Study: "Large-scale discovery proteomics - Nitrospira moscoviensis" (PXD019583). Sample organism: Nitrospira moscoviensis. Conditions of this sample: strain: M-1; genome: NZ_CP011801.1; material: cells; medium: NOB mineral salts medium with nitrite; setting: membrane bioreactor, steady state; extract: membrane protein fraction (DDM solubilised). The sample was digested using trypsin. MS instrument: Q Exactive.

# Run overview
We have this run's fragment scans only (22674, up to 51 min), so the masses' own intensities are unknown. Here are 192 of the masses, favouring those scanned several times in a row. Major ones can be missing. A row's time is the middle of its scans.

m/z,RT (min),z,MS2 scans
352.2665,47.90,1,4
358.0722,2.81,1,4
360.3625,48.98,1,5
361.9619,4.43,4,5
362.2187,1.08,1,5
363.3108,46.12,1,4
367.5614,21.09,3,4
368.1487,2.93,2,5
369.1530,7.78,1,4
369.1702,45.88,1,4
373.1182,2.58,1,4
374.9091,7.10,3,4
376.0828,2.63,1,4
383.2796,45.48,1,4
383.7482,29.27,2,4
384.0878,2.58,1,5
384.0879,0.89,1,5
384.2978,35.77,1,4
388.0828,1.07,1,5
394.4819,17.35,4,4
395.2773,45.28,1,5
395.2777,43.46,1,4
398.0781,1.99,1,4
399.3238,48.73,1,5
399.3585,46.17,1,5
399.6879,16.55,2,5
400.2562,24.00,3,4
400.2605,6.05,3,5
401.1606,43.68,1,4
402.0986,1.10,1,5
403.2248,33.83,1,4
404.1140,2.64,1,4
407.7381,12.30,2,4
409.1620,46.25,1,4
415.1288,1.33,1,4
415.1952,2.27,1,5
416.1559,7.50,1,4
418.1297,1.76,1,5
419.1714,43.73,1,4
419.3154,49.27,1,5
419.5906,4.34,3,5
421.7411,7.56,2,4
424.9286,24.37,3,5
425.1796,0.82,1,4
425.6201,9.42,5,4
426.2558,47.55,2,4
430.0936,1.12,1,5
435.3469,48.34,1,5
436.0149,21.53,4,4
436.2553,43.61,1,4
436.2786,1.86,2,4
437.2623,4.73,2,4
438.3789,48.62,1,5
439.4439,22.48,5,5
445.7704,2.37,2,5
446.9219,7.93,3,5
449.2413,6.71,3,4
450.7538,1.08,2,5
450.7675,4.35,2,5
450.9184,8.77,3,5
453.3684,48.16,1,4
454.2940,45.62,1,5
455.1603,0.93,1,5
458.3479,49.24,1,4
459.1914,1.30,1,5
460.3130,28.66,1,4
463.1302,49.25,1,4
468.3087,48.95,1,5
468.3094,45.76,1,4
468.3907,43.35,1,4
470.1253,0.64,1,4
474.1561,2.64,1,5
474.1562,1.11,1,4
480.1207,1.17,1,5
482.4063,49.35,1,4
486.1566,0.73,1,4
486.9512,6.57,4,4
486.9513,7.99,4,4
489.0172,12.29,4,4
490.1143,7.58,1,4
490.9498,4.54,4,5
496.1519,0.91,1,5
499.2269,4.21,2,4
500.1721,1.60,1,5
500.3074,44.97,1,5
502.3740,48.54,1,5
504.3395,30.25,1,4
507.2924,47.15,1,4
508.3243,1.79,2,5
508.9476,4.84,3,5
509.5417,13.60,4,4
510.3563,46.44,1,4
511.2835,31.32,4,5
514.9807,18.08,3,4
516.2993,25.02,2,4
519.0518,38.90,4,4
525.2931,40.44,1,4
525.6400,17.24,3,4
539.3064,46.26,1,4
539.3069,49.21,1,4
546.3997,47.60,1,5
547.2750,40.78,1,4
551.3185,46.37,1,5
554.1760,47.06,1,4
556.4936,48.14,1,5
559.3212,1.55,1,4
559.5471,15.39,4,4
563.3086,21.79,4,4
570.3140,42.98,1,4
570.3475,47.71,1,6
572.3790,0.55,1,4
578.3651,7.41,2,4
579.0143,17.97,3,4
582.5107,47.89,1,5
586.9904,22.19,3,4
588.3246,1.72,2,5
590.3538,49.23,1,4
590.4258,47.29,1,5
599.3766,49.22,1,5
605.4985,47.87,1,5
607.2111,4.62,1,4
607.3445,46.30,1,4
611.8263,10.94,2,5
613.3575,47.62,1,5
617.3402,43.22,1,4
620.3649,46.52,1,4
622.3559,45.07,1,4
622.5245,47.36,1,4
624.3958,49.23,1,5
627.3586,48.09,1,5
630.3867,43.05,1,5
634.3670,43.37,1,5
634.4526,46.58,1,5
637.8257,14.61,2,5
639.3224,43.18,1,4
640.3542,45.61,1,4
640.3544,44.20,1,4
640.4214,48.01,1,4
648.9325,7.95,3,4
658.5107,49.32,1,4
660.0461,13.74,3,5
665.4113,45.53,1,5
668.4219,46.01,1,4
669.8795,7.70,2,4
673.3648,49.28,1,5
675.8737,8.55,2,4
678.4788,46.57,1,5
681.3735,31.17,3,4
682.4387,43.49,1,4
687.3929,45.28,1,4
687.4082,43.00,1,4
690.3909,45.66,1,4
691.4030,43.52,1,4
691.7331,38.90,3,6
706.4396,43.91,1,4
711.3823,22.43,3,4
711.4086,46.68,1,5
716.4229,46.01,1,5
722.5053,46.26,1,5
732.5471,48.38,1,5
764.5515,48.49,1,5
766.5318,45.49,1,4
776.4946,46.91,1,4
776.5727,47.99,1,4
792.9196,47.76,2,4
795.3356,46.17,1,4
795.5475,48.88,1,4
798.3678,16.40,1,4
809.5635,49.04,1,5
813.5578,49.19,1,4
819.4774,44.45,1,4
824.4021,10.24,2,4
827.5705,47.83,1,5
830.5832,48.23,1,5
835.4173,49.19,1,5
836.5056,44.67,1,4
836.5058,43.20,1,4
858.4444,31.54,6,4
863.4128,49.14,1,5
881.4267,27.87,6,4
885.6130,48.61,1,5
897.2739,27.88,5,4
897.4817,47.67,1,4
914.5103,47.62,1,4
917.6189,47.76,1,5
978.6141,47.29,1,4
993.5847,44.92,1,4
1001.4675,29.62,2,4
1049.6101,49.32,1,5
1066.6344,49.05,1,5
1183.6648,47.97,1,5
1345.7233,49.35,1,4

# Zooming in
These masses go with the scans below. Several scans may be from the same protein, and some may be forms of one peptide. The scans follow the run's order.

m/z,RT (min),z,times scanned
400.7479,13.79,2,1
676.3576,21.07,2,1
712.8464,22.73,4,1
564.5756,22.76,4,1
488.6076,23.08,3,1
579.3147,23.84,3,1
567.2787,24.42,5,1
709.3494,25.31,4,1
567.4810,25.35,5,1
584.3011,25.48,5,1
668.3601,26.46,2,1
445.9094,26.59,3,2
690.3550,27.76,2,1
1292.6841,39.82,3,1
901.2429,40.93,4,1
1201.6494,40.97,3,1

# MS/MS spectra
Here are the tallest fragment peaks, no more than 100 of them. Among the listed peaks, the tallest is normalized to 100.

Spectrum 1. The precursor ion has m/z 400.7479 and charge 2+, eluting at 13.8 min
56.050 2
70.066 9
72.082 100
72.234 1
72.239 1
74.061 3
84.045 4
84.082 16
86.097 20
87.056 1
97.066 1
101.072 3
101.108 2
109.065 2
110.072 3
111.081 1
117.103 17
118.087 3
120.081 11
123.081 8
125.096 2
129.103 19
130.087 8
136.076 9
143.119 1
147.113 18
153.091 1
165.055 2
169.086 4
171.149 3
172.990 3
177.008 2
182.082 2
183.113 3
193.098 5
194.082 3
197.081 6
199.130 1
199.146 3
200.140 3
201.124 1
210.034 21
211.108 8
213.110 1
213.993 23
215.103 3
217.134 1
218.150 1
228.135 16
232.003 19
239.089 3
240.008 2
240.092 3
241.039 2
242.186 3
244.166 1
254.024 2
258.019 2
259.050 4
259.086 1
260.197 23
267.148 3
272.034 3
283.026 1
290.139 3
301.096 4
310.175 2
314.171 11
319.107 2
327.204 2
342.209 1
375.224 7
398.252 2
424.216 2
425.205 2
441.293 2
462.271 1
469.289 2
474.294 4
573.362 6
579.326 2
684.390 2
Sequence: VQVVDLK
Estimated confidence: confident
Protein: Glutamine synthetase (glnA, A0A0K2G9R8)
Annotation: 147.113 y1 | 260.197 y2 | 375.224 y3 | 474.294 y4 | 573.362 y5 | 228.135 b2 | 327.204 b3 | 129.103 y1-H2O | 130.087 y1-NH3 | 242.186 y2-H2O | 684.390 y6-NH3 | 342.209 y6-H2O++ | 211.108 b2-NH3 | 310.175 b3-NH3 | 200.140 a2 | 171.149 int VV-CO | 199.146 int VV | 215.103 int VD | 314.171 int VVD | 72.082 immonium V | 84.045 immonium Q-NH3 | 84.082 immonium K-NH3 | 86.097 immonium L/I | 101.072 immonium Q | 101.108 immonium K

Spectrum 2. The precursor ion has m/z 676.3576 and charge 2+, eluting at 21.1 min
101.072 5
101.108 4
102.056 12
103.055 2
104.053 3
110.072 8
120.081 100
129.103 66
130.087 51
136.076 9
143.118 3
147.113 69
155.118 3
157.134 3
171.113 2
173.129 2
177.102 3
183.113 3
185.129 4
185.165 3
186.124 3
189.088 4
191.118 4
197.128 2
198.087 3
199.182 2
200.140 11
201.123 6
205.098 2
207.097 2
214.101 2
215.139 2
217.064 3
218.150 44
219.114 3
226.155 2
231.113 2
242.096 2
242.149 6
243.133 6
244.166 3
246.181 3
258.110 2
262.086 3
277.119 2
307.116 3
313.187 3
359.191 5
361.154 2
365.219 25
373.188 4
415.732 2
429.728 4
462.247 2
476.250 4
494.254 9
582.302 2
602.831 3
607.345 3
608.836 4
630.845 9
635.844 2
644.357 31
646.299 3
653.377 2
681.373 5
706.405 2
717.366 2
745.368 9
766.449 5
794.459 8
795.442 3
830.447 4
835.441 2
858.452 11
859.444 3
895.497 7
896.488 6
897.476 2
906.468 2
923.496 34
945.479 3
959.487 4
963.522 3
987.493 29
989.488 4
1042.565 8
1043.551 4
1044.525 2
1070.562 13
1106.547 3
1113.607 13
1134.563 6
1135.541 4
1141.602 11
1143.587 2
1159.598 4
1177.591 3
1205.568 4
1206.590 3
Sequence: M[Oxidation]NVREVLEFAK
Estimated confidence: confident
Protein: Glutamine synthetase (glnA, A0A0K2G9R8)
Annotation: 147.113 y1 | 218.150 y2 | 365.219 y3 | 607.345 y5 | 262.086 b2 | 361.154 b3 | 646.299 b5 | 745.368 b6 | 373.188 b6++ | 858.452 b7 | 429.728 b7++ | 987.493 b8 | 1134.563 b9 | 129.103 y1-H2O | 130.087 y1-NH3 | 200.140 y2-H2O | 201.123 y2-NH3 | 476.250 y4-H2O | 198.087 b2-CH4SO | 582.302 b5-CH4SO | 681.373 b6-CH4SO | 923.496 b8-CH4SO | 1070.562 b9-CH4SO | 1141.602 b10-CH4SO | 644.357 prec-CH4SO++ | 191.118 int FA-CO | 215.139 int LE-CO | 219.114 int FA | 243.133 int LE | 277.119 int EF | 101.108 immonium K | 102.056 immonium E | 104.053 immonium M | 120.081 immonium F

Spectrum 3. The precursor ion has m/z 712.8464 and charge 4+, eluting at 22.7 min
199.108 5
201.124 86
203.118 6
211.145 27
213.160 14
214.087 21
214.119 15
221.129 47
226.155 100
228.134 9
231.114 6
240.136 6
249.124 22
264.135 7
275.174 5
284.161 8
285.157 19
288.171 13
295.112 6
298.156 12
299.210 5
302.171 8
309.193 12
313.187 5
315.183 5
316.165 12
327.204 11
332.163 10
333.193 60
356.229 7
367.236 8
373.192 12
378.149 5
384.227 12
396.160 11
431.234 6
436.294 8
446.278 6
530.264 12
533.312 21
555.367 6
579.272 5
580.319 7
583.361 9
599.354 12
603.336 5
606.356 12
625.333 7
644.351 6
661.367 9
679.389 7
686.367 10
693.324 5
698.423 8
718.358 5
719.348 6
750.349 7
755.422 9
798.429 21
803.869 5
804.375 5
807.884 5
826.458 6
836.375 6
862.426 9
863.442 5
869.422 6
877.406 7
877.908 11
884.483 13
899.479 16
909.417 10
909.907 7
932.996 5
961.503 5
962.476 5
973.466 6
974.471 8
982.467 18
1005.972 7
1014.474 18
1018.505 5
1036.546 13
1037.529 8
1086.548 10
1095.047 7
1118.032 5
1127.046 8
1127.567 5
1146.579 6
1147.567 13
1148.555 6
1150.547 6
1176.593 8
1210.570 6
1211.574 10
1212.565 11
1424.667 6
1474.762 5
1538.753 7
Sequence: TVTFM[Oxidation]PKPIFGDNGSGM[Oxidation]HTHQSIWK
Estimated confidence: confident
Protein: Glutamine synthetase (glnA, A0A0K2G9R8)
Annotation: 333.193 y2 | 446.278 y3 | 533.312 y4 | 661.367 y5 | 798.429 y6 | 899.479 y7 | 1036.546 y8 | 909.417 y16++ | 1014.474 y18++ | 719.348 y19+++ | 1127.046 y20++ | 201.124 b2 | 302.171 b3 | 693.324 b6 | 315.183 y2-H2O | 316.165 y2-NH3 | 644.351 y5-NH3 | 1018.505 y8-H2O | 1176.593 y10-CH4SO | 877.406 y16-CH4SO++ | 1005.972 y18-NH3++ | 1095.047 y20-CH4SO++ | 1118.032 y20-H2O++ | 284.161 b3-H2O | 431.234 b4-H2O | 373.192 int M[Oxidation]PK | 378.149 int TFM[Oxidation]-H2O | 396.160 int TFM[Oxidation] | 436.294 int PKPI | 530.264 int PIFGD | 583.361 int PKPIF | 877.908 y16-CH4SO++ isotope

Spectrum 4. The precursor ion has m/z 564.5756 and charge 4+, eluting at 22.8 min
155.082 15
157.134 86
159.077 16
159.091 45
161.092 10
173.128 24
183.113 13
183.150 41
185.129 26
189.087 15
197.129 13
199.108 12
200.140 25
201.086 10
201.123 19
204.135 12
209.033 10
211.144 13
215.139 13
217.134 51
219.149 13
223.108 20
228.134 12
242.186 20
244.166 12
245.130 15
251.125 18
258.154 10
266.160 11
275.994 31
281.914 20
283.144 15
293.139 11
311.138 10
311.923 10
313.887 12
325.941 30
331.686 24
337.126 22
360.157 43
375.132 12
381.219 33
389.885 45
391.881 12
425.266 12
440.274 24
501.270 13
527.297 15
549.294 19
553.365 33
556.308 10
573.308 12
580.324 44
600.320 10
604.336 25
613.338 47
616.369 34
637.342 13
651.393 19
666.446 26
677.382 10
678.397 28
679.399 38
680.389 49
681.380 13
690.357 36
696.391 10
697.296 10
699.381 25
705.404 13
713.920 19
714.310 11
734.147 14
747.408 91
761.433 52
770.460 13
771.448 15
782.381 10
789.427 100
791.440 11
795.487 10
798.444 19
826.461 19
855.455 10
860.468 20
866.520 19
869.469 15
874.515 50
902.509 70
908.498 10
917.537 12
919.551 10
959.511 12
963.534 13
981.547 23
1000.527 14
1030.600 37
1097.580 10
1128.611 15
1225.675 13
Sequence: LGAREYVIKPFDAELLRHK
Estimated confidence: confident
Protein: Response regulatory domain-containing protein (NITMOv2_4041, A0A0K2GHK2)
Annotation: 440.274 y3 | 553.365 y4 | 666.446 y5 | 795.487 y6 | 866.520 y7 | 981.547 y8 | 1128.611 y9 | 1225.675 y10 | 613.338 y10++ | 677.382 y11++ | 527.297 b5 | 690.357 b6 | 789.427 b7 | 902.509 b8 | 1030.600 b9 | 908.498 b16++ | 266.160 y2-H2O | 963.534 y8-H2O | 556.308 y9-NH3++ | 604.336 y10-H2O++ | 381.219 b4-NH3 | 761.433 a7 | 874.515 a8 | 360.157 int PFD

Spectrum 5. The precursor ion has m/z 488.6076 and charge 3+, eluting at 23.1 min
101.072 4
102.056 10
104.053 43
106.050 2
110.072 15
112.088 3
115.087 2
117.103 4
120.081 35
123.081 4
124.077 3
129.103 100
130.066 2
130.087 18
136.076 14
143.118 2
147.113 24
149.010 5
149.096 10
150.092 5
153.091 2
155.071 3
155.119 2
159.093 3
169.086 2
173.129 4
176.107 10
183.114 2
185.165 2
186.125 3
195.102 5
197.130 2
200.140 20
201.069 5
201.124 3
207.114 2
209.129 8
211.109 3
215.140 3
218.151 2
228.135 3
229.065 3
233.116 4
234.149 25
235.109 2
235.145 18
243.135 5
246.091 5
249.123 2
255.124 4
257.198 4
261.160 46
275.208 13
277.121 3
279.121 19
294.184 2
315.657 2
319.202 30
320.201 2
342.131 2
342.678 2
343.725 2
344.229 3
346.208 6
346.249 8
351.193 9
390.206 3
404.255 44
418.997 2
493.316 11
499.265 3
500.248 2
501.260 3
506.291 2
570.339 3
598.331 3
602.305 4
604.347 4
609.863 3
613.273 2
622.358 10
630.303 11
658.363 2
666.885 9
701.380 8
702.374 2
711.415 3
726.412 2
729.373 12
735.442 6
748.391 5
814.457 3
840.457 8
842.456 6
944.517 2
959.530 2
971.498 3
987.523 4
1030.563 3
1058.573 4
Sequence: MNVREVLEFAKK
Estimated confidence: confident
Protein: Glutamine synthetase (glnA, A0A0K2G9R8)
Annotation: 147.113 y1 | 275.208 y2 | 346.249 y3 | 493.316 y4 | 622.358 y5 | 735.442 y6 | 609.863 y10++ | 666.885 y11++ | 246.091 b2 | 501.260 b4 | 630.303 b5 | 315.657 b5++ | 729.373 b6 | 842.456 b7 | 971.498 b8 | 129.103 y1-H2O | 130.087 y1-NH3 | 257.198 y2-H2O | 604.347 y5-H2O | 229.065 b2-NH3 | 613.273 b5-NH3 | 602.305 a5 | 701.380 a6 | 814.457 a7 | 390.206 int LEF | 499.265 int NVRE | 102.056 immonium E | 104.053 immonium M | 112.088 immonium R-NH3 | 120.081 immonium F

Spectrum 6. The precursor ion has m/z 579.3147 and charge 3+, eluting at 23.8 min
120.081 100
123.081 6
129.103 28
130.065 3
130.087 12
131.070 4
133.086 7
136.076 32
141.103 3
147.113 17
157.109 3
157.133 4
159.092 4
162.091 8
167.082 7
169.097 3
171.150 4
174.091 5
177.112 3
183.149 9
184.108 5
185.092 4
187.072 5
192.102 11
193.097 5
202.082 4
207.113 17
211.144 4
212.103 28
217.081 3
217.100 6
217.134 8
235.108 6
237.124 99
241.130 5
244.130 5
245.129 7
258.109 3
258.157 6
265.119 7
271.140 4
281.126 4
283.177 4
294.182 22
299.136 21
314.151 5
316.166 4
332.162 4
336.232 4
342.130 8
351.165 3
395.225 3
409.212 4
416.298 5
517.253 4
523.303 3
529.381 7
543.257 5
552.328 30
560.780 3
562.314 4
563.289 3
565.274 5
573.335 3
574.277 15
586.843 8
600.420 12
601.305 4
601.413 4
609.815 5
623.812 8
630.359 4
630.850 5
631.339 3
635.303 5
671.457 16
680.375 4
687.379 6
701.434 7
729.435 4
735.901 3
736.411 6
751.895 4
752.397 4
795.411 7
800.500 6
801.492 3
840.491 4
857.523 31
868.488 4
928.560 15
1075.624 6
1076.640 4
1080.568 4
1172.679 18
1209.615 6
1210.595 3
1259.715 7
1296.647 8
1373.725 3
Sequence: TYPNSPFAGEAAIRIK with an M+1 precursor
Estimated confidence: confident
Protein: Uncharacterized protein (NITMOv2_3779, A0A0K2GGT6)
Annotation: 147.113 y1 | 416.298 y3 | 529.381 y4 | 600.420 y5 | 671.457 y6 | 336.232 y6++ | 800.500 y7 | 857.523 y8 | 928.560 y9 | 1075.624 y10 | 1172.679 y11 | 586.843 y11++ | 1259.715 y12 | 630.359 y12++ | 687.379 y13++ | 735.901 y14++ | 265.119 b2 | 129.103 y1-H2O | 130.087 y1-NH3 | 840.491 y8-NH3 | 237.124 a2 | 167.082 int SP-H2O | 184.108 int PN-CO | 185.092 int SP | 187.072 int GE | 202.082 int NS | 212.103 int PN | 217.134 int PF-CO | 245.129 int PF | 258.109 int AGE | 281.126 int PNS-H2O | 299.136 int PNS | 314.151 int SPF-H2O | 316.166 int PFA | 332.162 int SPF | 543.257 int PNSPF | 120.081 immonium F | 136.076 immonium Y

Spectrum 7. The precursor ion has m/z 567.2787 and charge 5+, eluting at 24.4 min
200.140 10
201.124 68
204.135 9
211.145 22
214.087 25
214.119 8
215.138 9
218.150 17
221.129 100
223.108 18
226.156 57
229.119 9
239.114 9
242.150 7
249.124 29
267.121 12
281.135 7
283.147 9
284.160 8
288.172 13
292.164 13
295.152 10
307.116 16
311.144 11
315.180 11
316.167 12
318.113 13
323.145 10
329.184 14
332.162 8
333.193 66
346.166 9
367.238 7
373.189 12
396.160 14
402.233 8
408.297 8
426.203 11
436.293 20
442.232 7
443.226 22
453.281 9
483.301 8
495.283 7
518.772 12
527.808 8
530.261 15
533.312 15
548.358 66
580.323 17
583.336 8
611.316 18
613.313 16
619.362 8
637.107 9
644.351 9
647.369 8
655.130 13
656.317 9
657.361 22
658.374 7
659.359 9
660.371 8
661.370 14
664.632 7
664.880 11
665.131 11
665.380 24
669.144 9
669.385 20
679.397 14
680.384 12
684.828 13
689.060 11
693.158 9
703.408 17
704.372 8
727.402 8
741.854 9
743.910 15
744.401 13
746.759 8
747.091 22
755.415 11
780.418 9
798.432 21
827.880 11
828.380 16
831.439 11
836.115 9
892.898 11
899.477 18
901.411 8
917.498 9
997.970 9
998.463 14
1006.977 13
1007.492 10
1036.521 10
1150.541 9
Compared with scan 3, the neutral mass is about 16.00 Da lighter. Shared peaks include scan 3's b2, y2, y4, y5, y6 and y7. Moved by the same mass, divided by the ion's charge: scan 3's y16++ to 901.411.
Sequence: TVTFM[Oxidation]PKPIFGDNGSGMHTHQSIWK
Estimated confidence: confident
Protein: Glutamine synthetase (glnA, A0A0K2G9R8)
Annotation: 333.193 y2 | 533.312 y4 | 661.370 y5 | 798.432 y6 | 899.477 y7 | 1036.521 y8 | 518.772 y8++ | 656.317 y11++ | 684.828 y12++ | 741.854 y13++ | 827.880 y15++ | 901.411 y16++ | 201.124 b2 | 1150.541 b21++ | 315.180 y2-H2O | 316.167 y2-NH3 | 644.351 y5-NH3 | 780.418 y6-H2O | 892.898 y16-NH3++ | 997.970 y18-NH3++ | 284.160 b3-H2O | 329.184 int QSI | 373.189 int M[Oxidation]PK | 396.160 int TFM[Oxidation] | 436.293 int PKPI | 530.261 int PIFGD | 828.380 y15++ isotope

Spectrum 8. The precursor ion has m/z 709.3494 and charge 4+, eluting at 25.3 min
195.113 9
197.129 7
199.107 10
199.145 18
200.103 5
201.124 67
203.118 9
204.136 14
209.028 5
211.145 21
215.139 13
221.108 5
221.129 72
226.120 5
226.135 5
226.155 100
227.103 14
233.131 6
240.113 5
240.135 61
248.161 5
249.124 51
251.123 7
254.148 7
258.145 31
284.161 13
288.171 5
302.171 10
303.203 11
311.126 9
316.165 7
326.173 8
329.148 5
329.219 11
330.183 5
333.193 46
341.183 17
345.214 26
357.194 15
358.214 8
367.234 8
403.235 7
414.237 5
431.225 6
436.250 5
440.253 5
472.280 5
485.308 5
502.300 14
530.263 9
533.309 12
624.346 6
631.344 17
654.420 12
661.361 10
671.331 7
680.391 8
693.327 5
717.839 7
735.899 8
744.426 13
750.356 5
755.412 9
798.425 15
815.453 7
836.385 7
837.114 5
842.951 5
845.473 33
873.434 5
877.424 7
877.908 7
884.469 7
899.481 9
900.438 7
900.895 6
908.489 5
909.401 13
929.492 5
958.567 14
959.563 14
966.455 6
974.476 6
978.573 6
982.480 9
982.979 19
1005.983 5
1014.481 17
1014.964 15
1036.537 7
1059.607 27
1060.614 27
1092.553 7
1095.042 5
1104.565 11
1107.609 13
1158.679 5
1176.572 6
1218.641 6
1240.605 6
Sequence: TVTFMPKPIFGDNGSGM[Oxidation]HTHQSIWK with an M+2 precursor
Estimated confidence: probable
Protein: Glutamine synthetase (glnA, A0A0K2G9R8)
Annotation: 333.193 y2 | 533.309 y4 | 661.361 y5 | 798.425 y6 | 899.481 y7 | 1036.537 y8 | 1240.605 y10 | 909.401 y16++ | 1014.481 y18++ | 201.124 b2 | 302.171 b3 | 316.165 y2-NH3 | 900.895 y16-NH3++ | 982.480 y18-CH4SO++ | 284.161 b3-H2O | 431.225 b4-H2O | 884.469 b8-H2O | 982.979 y18-CH4SO++ isotope

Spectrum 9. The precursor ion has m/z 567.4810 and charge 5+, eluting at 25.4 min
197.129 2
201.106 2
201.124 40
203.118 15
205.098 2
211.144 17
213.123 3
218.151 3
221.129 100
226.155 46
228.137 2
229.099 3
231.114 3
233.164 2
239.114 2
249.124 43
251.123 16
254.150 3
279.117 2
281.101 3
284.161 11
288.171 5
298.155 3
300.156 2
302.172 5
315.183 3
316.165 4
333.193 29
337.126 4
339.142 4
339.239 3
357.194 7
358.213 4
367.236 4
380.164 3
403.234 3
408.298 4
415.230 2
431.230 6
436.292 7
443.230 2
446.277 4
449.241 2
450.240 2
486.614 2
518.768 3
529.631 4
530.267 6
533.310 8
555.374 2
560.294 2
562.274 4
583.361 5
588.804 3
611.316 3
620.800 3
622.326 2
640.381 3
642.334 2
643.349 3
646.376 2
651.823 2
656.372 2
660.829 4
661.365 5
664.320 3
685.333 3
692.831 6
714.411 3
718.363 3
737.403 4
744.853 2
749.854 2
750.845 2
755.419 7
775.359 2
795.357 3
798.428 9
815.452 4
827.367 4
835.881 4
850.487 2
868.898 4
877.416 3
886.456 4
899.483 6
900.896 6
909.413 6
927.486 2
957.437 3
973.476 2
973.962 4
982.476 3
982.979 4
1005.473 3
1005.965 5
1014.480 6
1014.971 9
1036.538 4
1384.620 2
Sequence: TVTFMPKPIFGDNGSGM[Oxidation]HTHQSIWK with an M+1 precursor
Estimated confidence: confident
Protein: Glutamine synthetase (glnA, A0A0K2G9R8)
Annotation: 333.193 y2 | 446.277 y3 | 533.310 y4 | 661.365 y5 | 798.428 y6 | 899.483 y7 | 450.240 y7++ | 1036.538 y8 | 518.768 y8++ | 620.800 y10++ | 664.320 y11++ | 1384.620 y12 | 692.831 y12++ | 749.854 y13++ | 835.881 y15++ | 909.413 y16++ | 1014.480 y18++ | 201.124 b2 | 302.172 b3 | 449.241 b4 | 315.183 y2-H2O | 316.165 y2-NH3 | 643.349 y5-H2O | 588.804 y10-CH4SO++ | 660.829 y12-CH4SO++ | 827.367 y15-NH3++ | 900.896 y16-NH3++ | 957.437 y17-NH3++ | 982.476 y18-CH4SO++ | 1005.473 y18-H2O++ | 1005.965 y18-NH3++ | 284.161 b3-H2O | 431.230 b4-H2O | 562.274 b5-H2O | 443.230 b8-NH3++ | 744.853 b14-NH3++ | 339.239 int KPI | 357.194 int MPK | 358.213 int PIF | 380.164 int TFM | 436.292 int PKPI | 530.267 int PIFGD | 583.361 int PKPIF | 640.381 int PKPIFG | 982.979 y18-CH4SO++ isotope

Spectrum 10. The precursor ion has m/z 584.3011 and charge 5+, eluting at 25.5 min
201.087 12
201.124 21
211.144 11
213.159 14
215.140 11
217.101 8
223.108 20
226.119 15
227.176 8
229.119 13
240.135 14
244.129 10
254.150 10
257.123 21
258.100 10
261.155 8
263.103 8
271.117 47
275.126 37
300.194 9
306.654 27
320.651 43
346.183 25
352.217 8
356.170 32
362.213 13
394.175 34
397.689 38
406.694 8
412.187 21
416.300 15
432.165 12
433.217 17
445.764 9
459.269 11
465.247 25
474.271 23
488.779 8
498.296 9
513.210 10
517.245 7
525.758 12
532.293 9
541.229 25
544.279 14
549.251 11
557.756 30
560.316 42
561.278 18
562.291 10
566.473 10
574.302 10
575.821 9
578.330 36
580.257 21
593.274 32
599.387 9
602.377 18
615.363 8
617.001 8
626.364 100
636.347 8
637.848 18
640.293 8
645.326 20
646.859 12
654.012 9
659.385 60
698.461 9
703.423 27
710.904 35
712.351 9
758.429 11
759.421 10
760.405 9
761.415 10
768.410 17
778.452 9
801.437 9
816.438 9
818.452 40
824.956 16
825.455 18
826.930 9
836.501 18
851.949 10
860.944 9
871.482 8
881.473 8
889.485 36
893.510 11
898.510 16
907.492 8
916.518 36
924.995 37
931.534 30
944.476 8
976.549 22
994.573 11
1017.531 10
Sequence: HHHEVATAGQAEIDIRFDSLVRTADK with an M+1 precursor
Estimated confidence: probable
Protein: Glutamine synthetase (glnA, A0A0K2G9R8)
Annotation: 710.904 y12++ | 474.271 y12+++ | 768.410 y13++ | 824.956 y14++ | 889.485 y15++ | 924.995 y16++ | 617.001 y16+++ | 1017.531 y18++ | 881.473 y24+++ | 275.126 b2 | 412.187 b3 | 541.229 b4 | 271.117 b4++ | 640.293 b5 | 320.651 b5++ | 356.170 b6++ | 406.694 b7++ | 244.129 y2-H2O | 759.421 y13-H2O++ | 816.438 y14-NH3++ | 394.175 b3-H2O | 397.689 b7-H2O++ | 257.123 int AGQ | 300.194 int SLV | 825.455 y14++ isotope

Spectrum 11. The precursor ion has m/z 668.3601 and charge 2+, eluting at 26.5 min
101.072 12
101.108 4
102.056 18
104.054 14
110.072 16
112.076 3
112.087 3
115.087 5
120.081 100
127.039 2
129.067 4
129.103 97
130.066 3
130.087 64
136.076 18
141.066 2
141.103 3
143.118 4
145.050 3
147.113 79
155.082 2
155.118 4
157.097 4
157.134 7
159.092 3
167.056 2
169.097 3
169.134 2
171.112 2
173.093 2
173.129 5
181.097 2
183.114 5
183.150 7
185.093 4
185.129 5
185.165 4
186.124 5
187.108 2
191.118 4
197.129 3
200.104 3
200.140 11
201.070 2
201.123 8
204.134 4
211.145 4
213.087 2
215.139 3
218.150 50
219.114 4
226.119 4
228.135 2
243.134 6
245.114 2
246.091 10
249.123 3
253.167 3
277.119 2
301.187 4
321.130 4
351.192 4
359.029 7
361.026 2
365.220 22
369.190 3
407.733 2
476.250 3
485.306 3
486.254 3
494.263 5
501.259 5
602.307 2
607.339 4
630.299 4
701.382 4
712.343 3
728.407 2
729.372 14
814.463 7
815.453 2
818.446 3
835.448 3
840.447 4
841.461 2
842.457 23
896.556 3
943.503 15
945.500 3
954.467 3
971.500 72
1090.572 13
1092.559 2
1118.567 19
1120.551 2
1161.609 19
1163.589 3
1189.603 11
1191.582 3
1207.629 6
Against scan 2, the neutral mass is about 16.00 Da lighter. Shared peaks include that scan's y1, y2 and y3. Moved by the same mass: scan 2's b2 to 246.091, b5 to 630.299, b6 to 729.372, b7 to 842.457, b8 to 971.500.
Sequence: MNVREVLEFAK
Estimated confidence: confident
Protein: Glutamine synthetase (glnA, A0A0K2G9R8)
Annotation: 147.113 y1 | 218.150 y2 | 365.220 y3 | 494.263 y4 | 835.448 y7 | 246.091 b2 | 501.259 b4 | 630.299 b5 | 729.372 b6 | 842.457 b7 | 971.500 b8 | 486.254 b8++ | 1118.567 b9 | 1189.603 b10 | 129.103 y1-H2O | 130.087 y1-NH3 | 200.140 y2-H2O | 201.123 y2-NH3 | 476.250 y4-H2O | 712.343 b6-NH3 | 954.467 b8-NH3 | 602.307 a5 | 814.463 a7 | 943.503 a8 | 1090.572 a9 | 1161.609 a10 | 191.118 int FA-CO | 215.139 int LE-CO | 219.114 int FA | 243.134 int LE | 249.123 int EF-CO | 277.119 int EF | 101.108 immonium K | 102.056 immonium E | 104.054 immonium M | 112.087 immonium R-NH3 | 120.081 immonium F

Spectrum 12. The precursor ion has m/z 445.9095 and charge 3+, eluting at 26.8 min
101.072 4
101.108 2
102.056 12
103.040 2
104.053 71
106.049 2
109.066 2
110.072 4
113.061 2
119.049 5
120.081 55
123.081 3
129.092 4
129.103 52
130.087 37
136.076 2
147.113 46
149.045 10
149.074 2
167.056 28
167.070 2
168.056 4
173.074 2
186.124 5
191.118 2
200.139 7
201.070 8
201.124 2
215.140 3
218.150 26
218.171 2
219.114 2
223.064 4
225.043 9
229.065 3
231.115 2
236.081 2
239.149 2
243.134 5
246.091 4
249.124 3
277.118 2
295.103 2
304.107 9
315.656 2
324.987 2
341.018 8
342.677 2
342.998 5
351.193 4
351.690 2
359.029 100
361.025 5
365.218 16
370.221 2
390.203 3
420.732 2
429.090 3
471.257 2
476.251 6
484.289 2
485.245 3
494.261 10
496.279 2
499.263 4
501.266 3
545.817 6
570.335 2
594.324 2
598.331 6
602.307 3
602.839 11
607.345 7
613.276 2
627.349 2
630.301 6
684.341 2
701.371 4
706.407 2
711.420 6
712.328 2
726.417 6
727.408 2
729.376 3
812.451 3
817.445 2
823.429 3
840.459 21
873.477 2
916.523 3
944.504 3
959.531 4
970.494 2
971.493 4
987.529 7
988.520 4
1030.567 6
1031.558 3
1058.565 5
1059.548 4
Same neutral mass as scan 11, at another charge and at about the same time. The peaks in common include that scan's b4, b5, b6, b8, y1, y2, y3 and y4.
Sequence: MNVREVLEFAK
Estimated confidence: confident
Protein: Glutamine synthetase (glnA, A0A0K2G9R8)
Annotation: 147.113 y1 | 218.150 y2 | 365.218 y3 | 494.261 y4 | 607.345 y5 | 706.407 y6 | 496.279 y8++ | 545.817 y9++ | 602.839 y10++ | 246.091 b2 | 501.266 b4 | 630.301 b5 | 315.656 b5++ | 729.376 b6 | 971.493 b8 | 129.103 y1-H2O | 130.087 y1-NH3 | 200.139 y2-H2O | 201.124 y2-NH3 | 476.251 y4-H2O | 817.445 y7-H2O | 594.324 y10-NH3++ | 229.065 b2-NH3 | 613.276 b5-NH3 | 602.307 a5 | 191.118 int FA-CO | 215.140 int LE-CO | 219.114 int FA | 243.134 int LE | 249.124 int EF-CO | 277.118 int EF | 370.221 int NVR | 390.203 int LEF | 484.289 int VREV | 499.263 int NVRE | 101.108 immonium K | 102.056 immonium E | 104.053 immonium M | 120.081 immonium F

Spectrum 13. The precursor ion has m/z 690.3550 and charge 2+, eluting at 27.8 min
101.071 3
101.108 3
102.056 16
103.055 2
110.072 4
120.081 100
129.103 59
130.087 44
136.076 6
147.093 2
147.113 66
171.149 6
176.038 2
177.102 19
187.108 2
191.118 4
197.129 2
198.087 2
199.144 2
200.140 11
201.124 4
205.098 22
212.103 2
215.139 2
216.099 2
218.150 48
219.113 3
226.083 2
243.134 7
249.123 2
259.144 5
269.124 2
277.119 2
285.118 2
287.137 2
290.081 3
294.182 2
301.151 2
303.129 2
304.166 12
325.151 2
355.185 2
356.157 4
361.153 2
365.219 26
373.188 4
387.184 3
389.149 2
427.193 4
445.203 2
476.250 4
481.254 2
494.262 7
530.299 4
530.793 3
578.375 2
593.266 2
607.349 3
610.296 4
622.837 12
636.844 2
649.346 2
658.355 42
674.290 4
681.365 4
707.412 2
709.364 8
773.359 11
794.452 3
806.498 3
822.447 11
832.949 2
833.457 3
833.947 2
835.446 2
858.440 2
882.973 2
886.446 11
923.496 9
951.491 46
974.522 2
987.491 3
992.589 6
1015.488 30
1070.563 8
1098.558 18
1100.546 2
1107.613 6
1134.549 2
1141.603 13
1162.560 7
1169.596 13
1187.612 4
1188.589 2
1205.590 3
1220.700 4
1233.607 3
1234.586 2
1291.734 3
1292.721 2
Compared with scan 2, this peptide measures about 27.99 Da heavier. Recurring here: scan 2's y1, y2, y3 and y5. Shifted by that mass, divided by the ion's charge: that scan's b2 to 290.081, b3 to 389.149, b5 to 674.290, b6 to 773.359, b6++ to 387.184.
Sequence: [Formyl]-M[Oxidation]NVREVLEFAK
Estimated confidence: probable
Protein: Glutamine synthetase (glnA, A0A0K2G9R8)
Annotation: 147.113 y1 | 218.150 y2 | 365.219 y3 | 494.262 y4 | 607.349 y5 | 176.038 b1 | 290.081 b2 | 389.149 b3 | 674.290 b5 | 773.359 b6 | 387.184 b6++ | 886.446 b7 | 1015.488 b8 | 1162.560 b9 | 129.103 y1-H2O | 130.087 y1-NH3 | 200.140 y2-H2O | 201.124 y2-NH3 | 476.250 y4-H2O | 974.522 y8-NH3 | 226.083 b2-CH4SO | 325.151 b3-CH4SO | 481.254 b4-CH4SO | 610.296 b5-CH4SO | 709.364 b6-CH4SO | 822.447 b7-CH4SO | 951.491 b8-CH4SO | 1098.558 b9-CH4SO | 1169.596 b10-CH4SO | 361.153 a3 | 987.491 a8 | 658.355 prec-CH4SO++ | 191.118 int FA-CO | 215.139 int LE-CO | 219.113 int FA | 243.134 int LE | 249.123 int EF-CO | 277.119 int EF | 101.108 immonium K | 102.056 immonium E | 120.081 immonium F

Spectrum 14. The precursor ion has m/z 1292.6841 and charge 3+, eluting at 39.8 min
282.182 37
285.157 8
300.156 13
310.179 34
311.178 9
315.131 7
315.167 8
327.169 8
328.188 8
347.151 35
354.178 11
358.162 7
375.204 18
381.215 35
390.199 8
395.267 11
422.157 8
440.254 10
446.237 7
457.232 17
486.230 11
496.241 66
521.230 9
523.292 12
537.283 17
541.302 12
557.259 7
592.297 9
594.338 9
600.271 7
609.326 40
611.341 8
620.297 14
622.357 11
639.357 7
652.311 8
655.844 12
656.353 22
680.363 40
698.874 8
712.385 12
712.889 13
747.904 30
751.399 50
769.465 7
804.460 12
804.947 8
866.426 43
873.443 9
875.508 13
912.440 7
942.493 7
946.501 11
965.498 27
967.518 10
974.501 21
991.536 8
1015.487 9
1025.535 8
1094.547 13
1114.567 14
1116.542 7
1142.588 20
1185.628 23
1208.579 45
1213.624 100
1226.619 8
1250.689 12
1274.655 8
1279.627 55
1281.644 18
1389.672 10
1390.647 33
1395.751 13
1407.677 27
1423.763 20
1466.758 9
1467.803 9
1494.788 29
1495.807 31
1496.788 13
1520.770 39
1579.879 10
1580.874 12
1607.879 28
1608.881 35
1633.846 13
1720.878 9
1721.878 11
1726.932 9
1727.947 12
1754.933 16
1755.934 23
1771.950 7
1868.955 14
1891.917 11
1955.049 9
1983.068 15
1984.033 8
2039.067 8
Sequence: VVEEYPRTPAAPLALFNLGNSLLQANEVDAAIDAYK with an M+3 precursor
Estimated confidence: probable
Protein: Uncharacterized protein (NITMOv2_3779, A0A0K2GGT6)
Annotation: 310.179 y2 | 381.215 y3 | 496.241 y4 | 609.326 y5 | 680.363 y6 | 751.399 y7 | 866.426 y8 | 965.498 y9 | 1094.547 y10 | 1208.579 y11 | 1279.627 y12 | 1407.677 y13 | 1520.770 y14 | 1633.846 y15 | 1720.878 y16 | 328.188 b3 | 457.232 b4 | 620.297 b5 | 873.443 b7 | 974.501 b8 | 1142.588 b10 | 1213.624 b11 | 655.844 b12++ | 1423.763 b13 | 712.385 b13++ | 1494.788 b14 | 747.904 b14++ | 1607.879 b15 | 1754.933 b16 | 991.536 b18++ | 592.297 y5-NH3 | 1389.672 y13-H2O | 1390.647 y13-NH3 | 1495.807 b28-NH3++ | 946.501 a8 | 1185.628 a11 | 1579.879 a15 | 282.182 int APL | 285.157 int NLG | 300.156 int AID | 315.131 int ANE | 315.167 int NSL | 358.162 int VEE | 375.204 int LFN | 395.267 int PLAL | 422.157 int EEY | 594.338 int PRTPAA | 712.889 b13++ isotope | 1580.874 a15 isotope | 1608.881 b15 isotope | 1721.878 y16 isotope | 1755.934 b16 isotope

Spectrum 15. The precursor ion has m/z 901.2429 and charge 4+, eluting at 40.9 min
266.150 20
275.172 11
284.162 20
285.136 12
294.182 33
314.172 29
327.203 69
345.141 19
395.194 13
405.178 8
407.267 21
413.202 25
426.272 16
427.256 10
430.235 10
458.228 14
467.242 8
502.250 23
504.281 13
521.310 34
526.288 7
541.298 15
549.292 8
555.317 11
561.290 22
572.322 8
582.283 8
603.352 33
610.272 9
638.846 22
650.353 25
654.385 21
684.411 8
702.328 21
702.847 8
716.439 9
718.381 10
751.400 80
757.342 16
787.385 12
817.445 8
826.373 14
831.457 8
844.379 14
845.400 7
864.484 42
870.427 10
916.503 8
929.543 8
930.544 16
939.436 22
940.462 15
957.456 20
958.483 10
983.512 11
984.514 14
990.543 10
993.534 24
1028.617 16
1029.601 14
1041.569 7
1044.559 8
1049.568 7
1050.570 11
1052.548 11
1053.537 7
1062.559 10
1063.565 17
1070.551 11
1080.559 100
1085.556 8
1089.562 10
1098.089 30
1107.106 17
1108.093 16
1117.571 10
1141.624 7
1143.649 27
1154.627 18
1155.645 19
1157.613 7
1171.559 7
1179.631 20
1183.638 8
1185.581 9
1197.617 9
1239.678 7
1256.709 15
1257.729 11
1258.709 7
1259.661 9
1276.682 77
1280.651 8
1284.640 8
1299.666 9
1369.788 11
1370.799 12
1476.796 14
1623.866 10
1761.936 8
Sequence: VQVVDLKFVDLIGTWQHFSIPVSELTENLFK
Estimated confidence: confident
Protein: Glutamine synthetase (glnA, A0A0K2G9R8)
Annotation: 294.182 y2 | 407.267 y3 | 521.310 y4 | 650.353 y5 | 751.400 y6 | 864.484 y7 | 993.534 y8 | 1080.559 y9 | 1179.631 y10 | 1276.682 y11 | 638.846 y11++ | 1476.796 y13 | 1623.866 y14 | 327.203 b3 | 426.272 b4 | 541.298 b5 | 654.385 b6 | 929.543 b8 | 1028.617 b9 | 1143.649 b10 | 572.322 b10++ | 1107.106 b19++ | 504.281 y4-NH3 | 1062.559 y9-H2O | 1259.661 y11-NH3 | 1098.089 b19-H2O++ | 1154.627 b20-H2O++ | 266.150 int PVS-H2O | 284.162 int PVS | 285.136 int HF | 314.172 int VVD | 345.141 int TEN | 413.202 int PVSE | 427.256 int VVDL | 458.228 int LTEN | 526.288 int PVSEL

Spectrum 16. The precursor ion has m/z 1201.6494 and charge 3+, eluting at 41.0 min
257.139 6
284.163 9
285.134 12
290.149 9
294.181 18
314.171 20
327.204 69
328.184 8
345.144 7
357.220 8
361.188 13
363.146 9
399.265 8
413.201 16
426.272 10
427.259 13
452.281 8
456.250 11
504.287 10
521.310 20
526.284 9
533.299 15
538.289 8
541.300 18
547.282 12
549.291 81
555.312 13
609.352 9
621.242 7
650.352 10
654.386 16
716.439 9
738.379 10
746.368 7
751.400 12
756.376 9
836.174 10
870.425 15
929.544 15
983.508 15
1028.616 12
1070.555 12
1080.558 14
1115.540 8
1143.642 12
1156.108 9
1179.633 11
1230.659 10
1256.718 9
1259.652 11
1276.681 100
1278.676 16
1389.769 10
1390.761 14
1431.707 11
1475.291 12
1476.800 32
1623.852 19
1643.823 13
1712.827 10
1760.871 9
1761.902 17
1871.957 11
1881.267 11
Relative to scan 15, the neutral mass is about 0.98 Da heavier. The peaks in common include scan 15's y4, y5, y6, y9, y10, y11, y13 and y14.
Sequence: VQVVDLKFVDLIGTWQ[Deamidated]HFSIPVSELTENLFK
Estimated confidence: possible
Lower-ranked matches: VQVVDLKFVDLIGTWQHFSIPVSELTENLFK with an M+1 precursor, unlikely
Protein: Glutamine synthetase (glnA, A0A0K2G9R8)
Annotation for the first candidate: 294.181 y2 | 521.310 y4 | 650.352 y5 | 751.400 y6 | 1080.558 y9 | 1179.633 y10 | 1276.681 y11 | 1389.769 y12 | 1476.800 y13 | 1623.852 y14 | 1230.659 y21++ | 1475.291 y25++ | 327.204 b3 | 426.272 b4 | 541.300 b5 | 654.386 b6 | 929.544 b8 | 1028.616 b9 | 1143.642 b10 | 1256.718 b11 | 504.287 y4-NH3 | 1259.652 y11-NH3 | 1871.957 y16-H2O | 257.139 int HF-CO | 284.163 int PVS | 285.134 int HF | 314.171 int VVD | 345.144 int TEN | 413.201 int PVSE | 427.259 int VVDL | 526.284 int PVSEL | 1390.761 y12 isotope

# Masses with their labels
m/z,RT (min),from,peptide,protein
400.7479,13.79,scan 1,VQVVDLK,glnA
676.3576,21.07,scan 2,M[Oxidation]NVREVLEFAK,glnA
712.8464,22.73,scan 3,TVTFM[Oxidation]PKPIFGDNGSGM[Oxidation]HTHQSIWK,glnA
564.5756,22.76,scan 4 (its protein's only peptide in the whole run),LGAREYVIKPFDAELLRHK,Response regulatory domain-containing protein (A0A0K2GHK2) (rests on one peptide)
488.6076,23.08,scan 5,MNVREVLEFAKK,glnA
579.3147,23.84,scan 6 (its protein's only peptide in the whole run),TYPNSPFAGEAAIRIK with an M+1 precursor,Uncharacterized protein (A0A0K2GGT6) (rests on one peptide)
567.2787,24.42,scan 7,TVTFM[Oxidation]PKPIFGDNGSGMHTHQSIWK,glnA
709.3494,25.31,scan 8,TVTFMPKPIFGDNGSGM[Oxidation]HTHQSIWK with an M+2 precursor,glnA
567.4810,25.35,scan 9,TVTFMPKPIFGDNGSGM[Oxidation]HTHQSIWK with an M+1 precursor,glnA
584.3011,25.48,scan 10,HHHEVATAGQAEIDIRFDSLVRTADK with an M+1 precursor,glnA
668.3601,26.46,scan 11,MNVREVLEFAK,glnA
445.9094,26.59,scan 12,MNVREVLEFAK,glnA
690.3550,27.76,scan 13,[Formyl]-M[Oxidation]NVREVLEFAK,glnA
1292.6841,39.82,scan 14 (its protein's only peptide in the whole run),VVEEYPRTPAAPLALFNLGNSLLQANEVDAAIDAYK with an M+3 precursor,Uncharacterized protein (A0A0K2GGT6) (rests on one peptide)
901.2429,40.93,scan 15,VQVVDLKFVDLIGTWQHFSIPVSELTENLFK,glnA
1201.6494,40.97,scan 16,VQVVDLKFVDLIGTWQ[Deamidated]HFSIPVSELTENLFK (uncertain),glnA

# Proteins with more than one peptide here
- Scans 1, 2, 3, 5, 7, 8, 9, 10, 11, 12, 13, 15 and 16: 6 peptides of Glutamine synthetase (glnA, A0A0K2G9R8). These scans cover residues 1-12, 15-45, 208-233 and 251-275 of its 469 residues.
- Scans 6 and 14: 2 peptides of Uncharacterized protein (NITMOv2_3779, A0A0K2GGT6). These scans cover residues 101-136 and 215-230 of its 256 residues.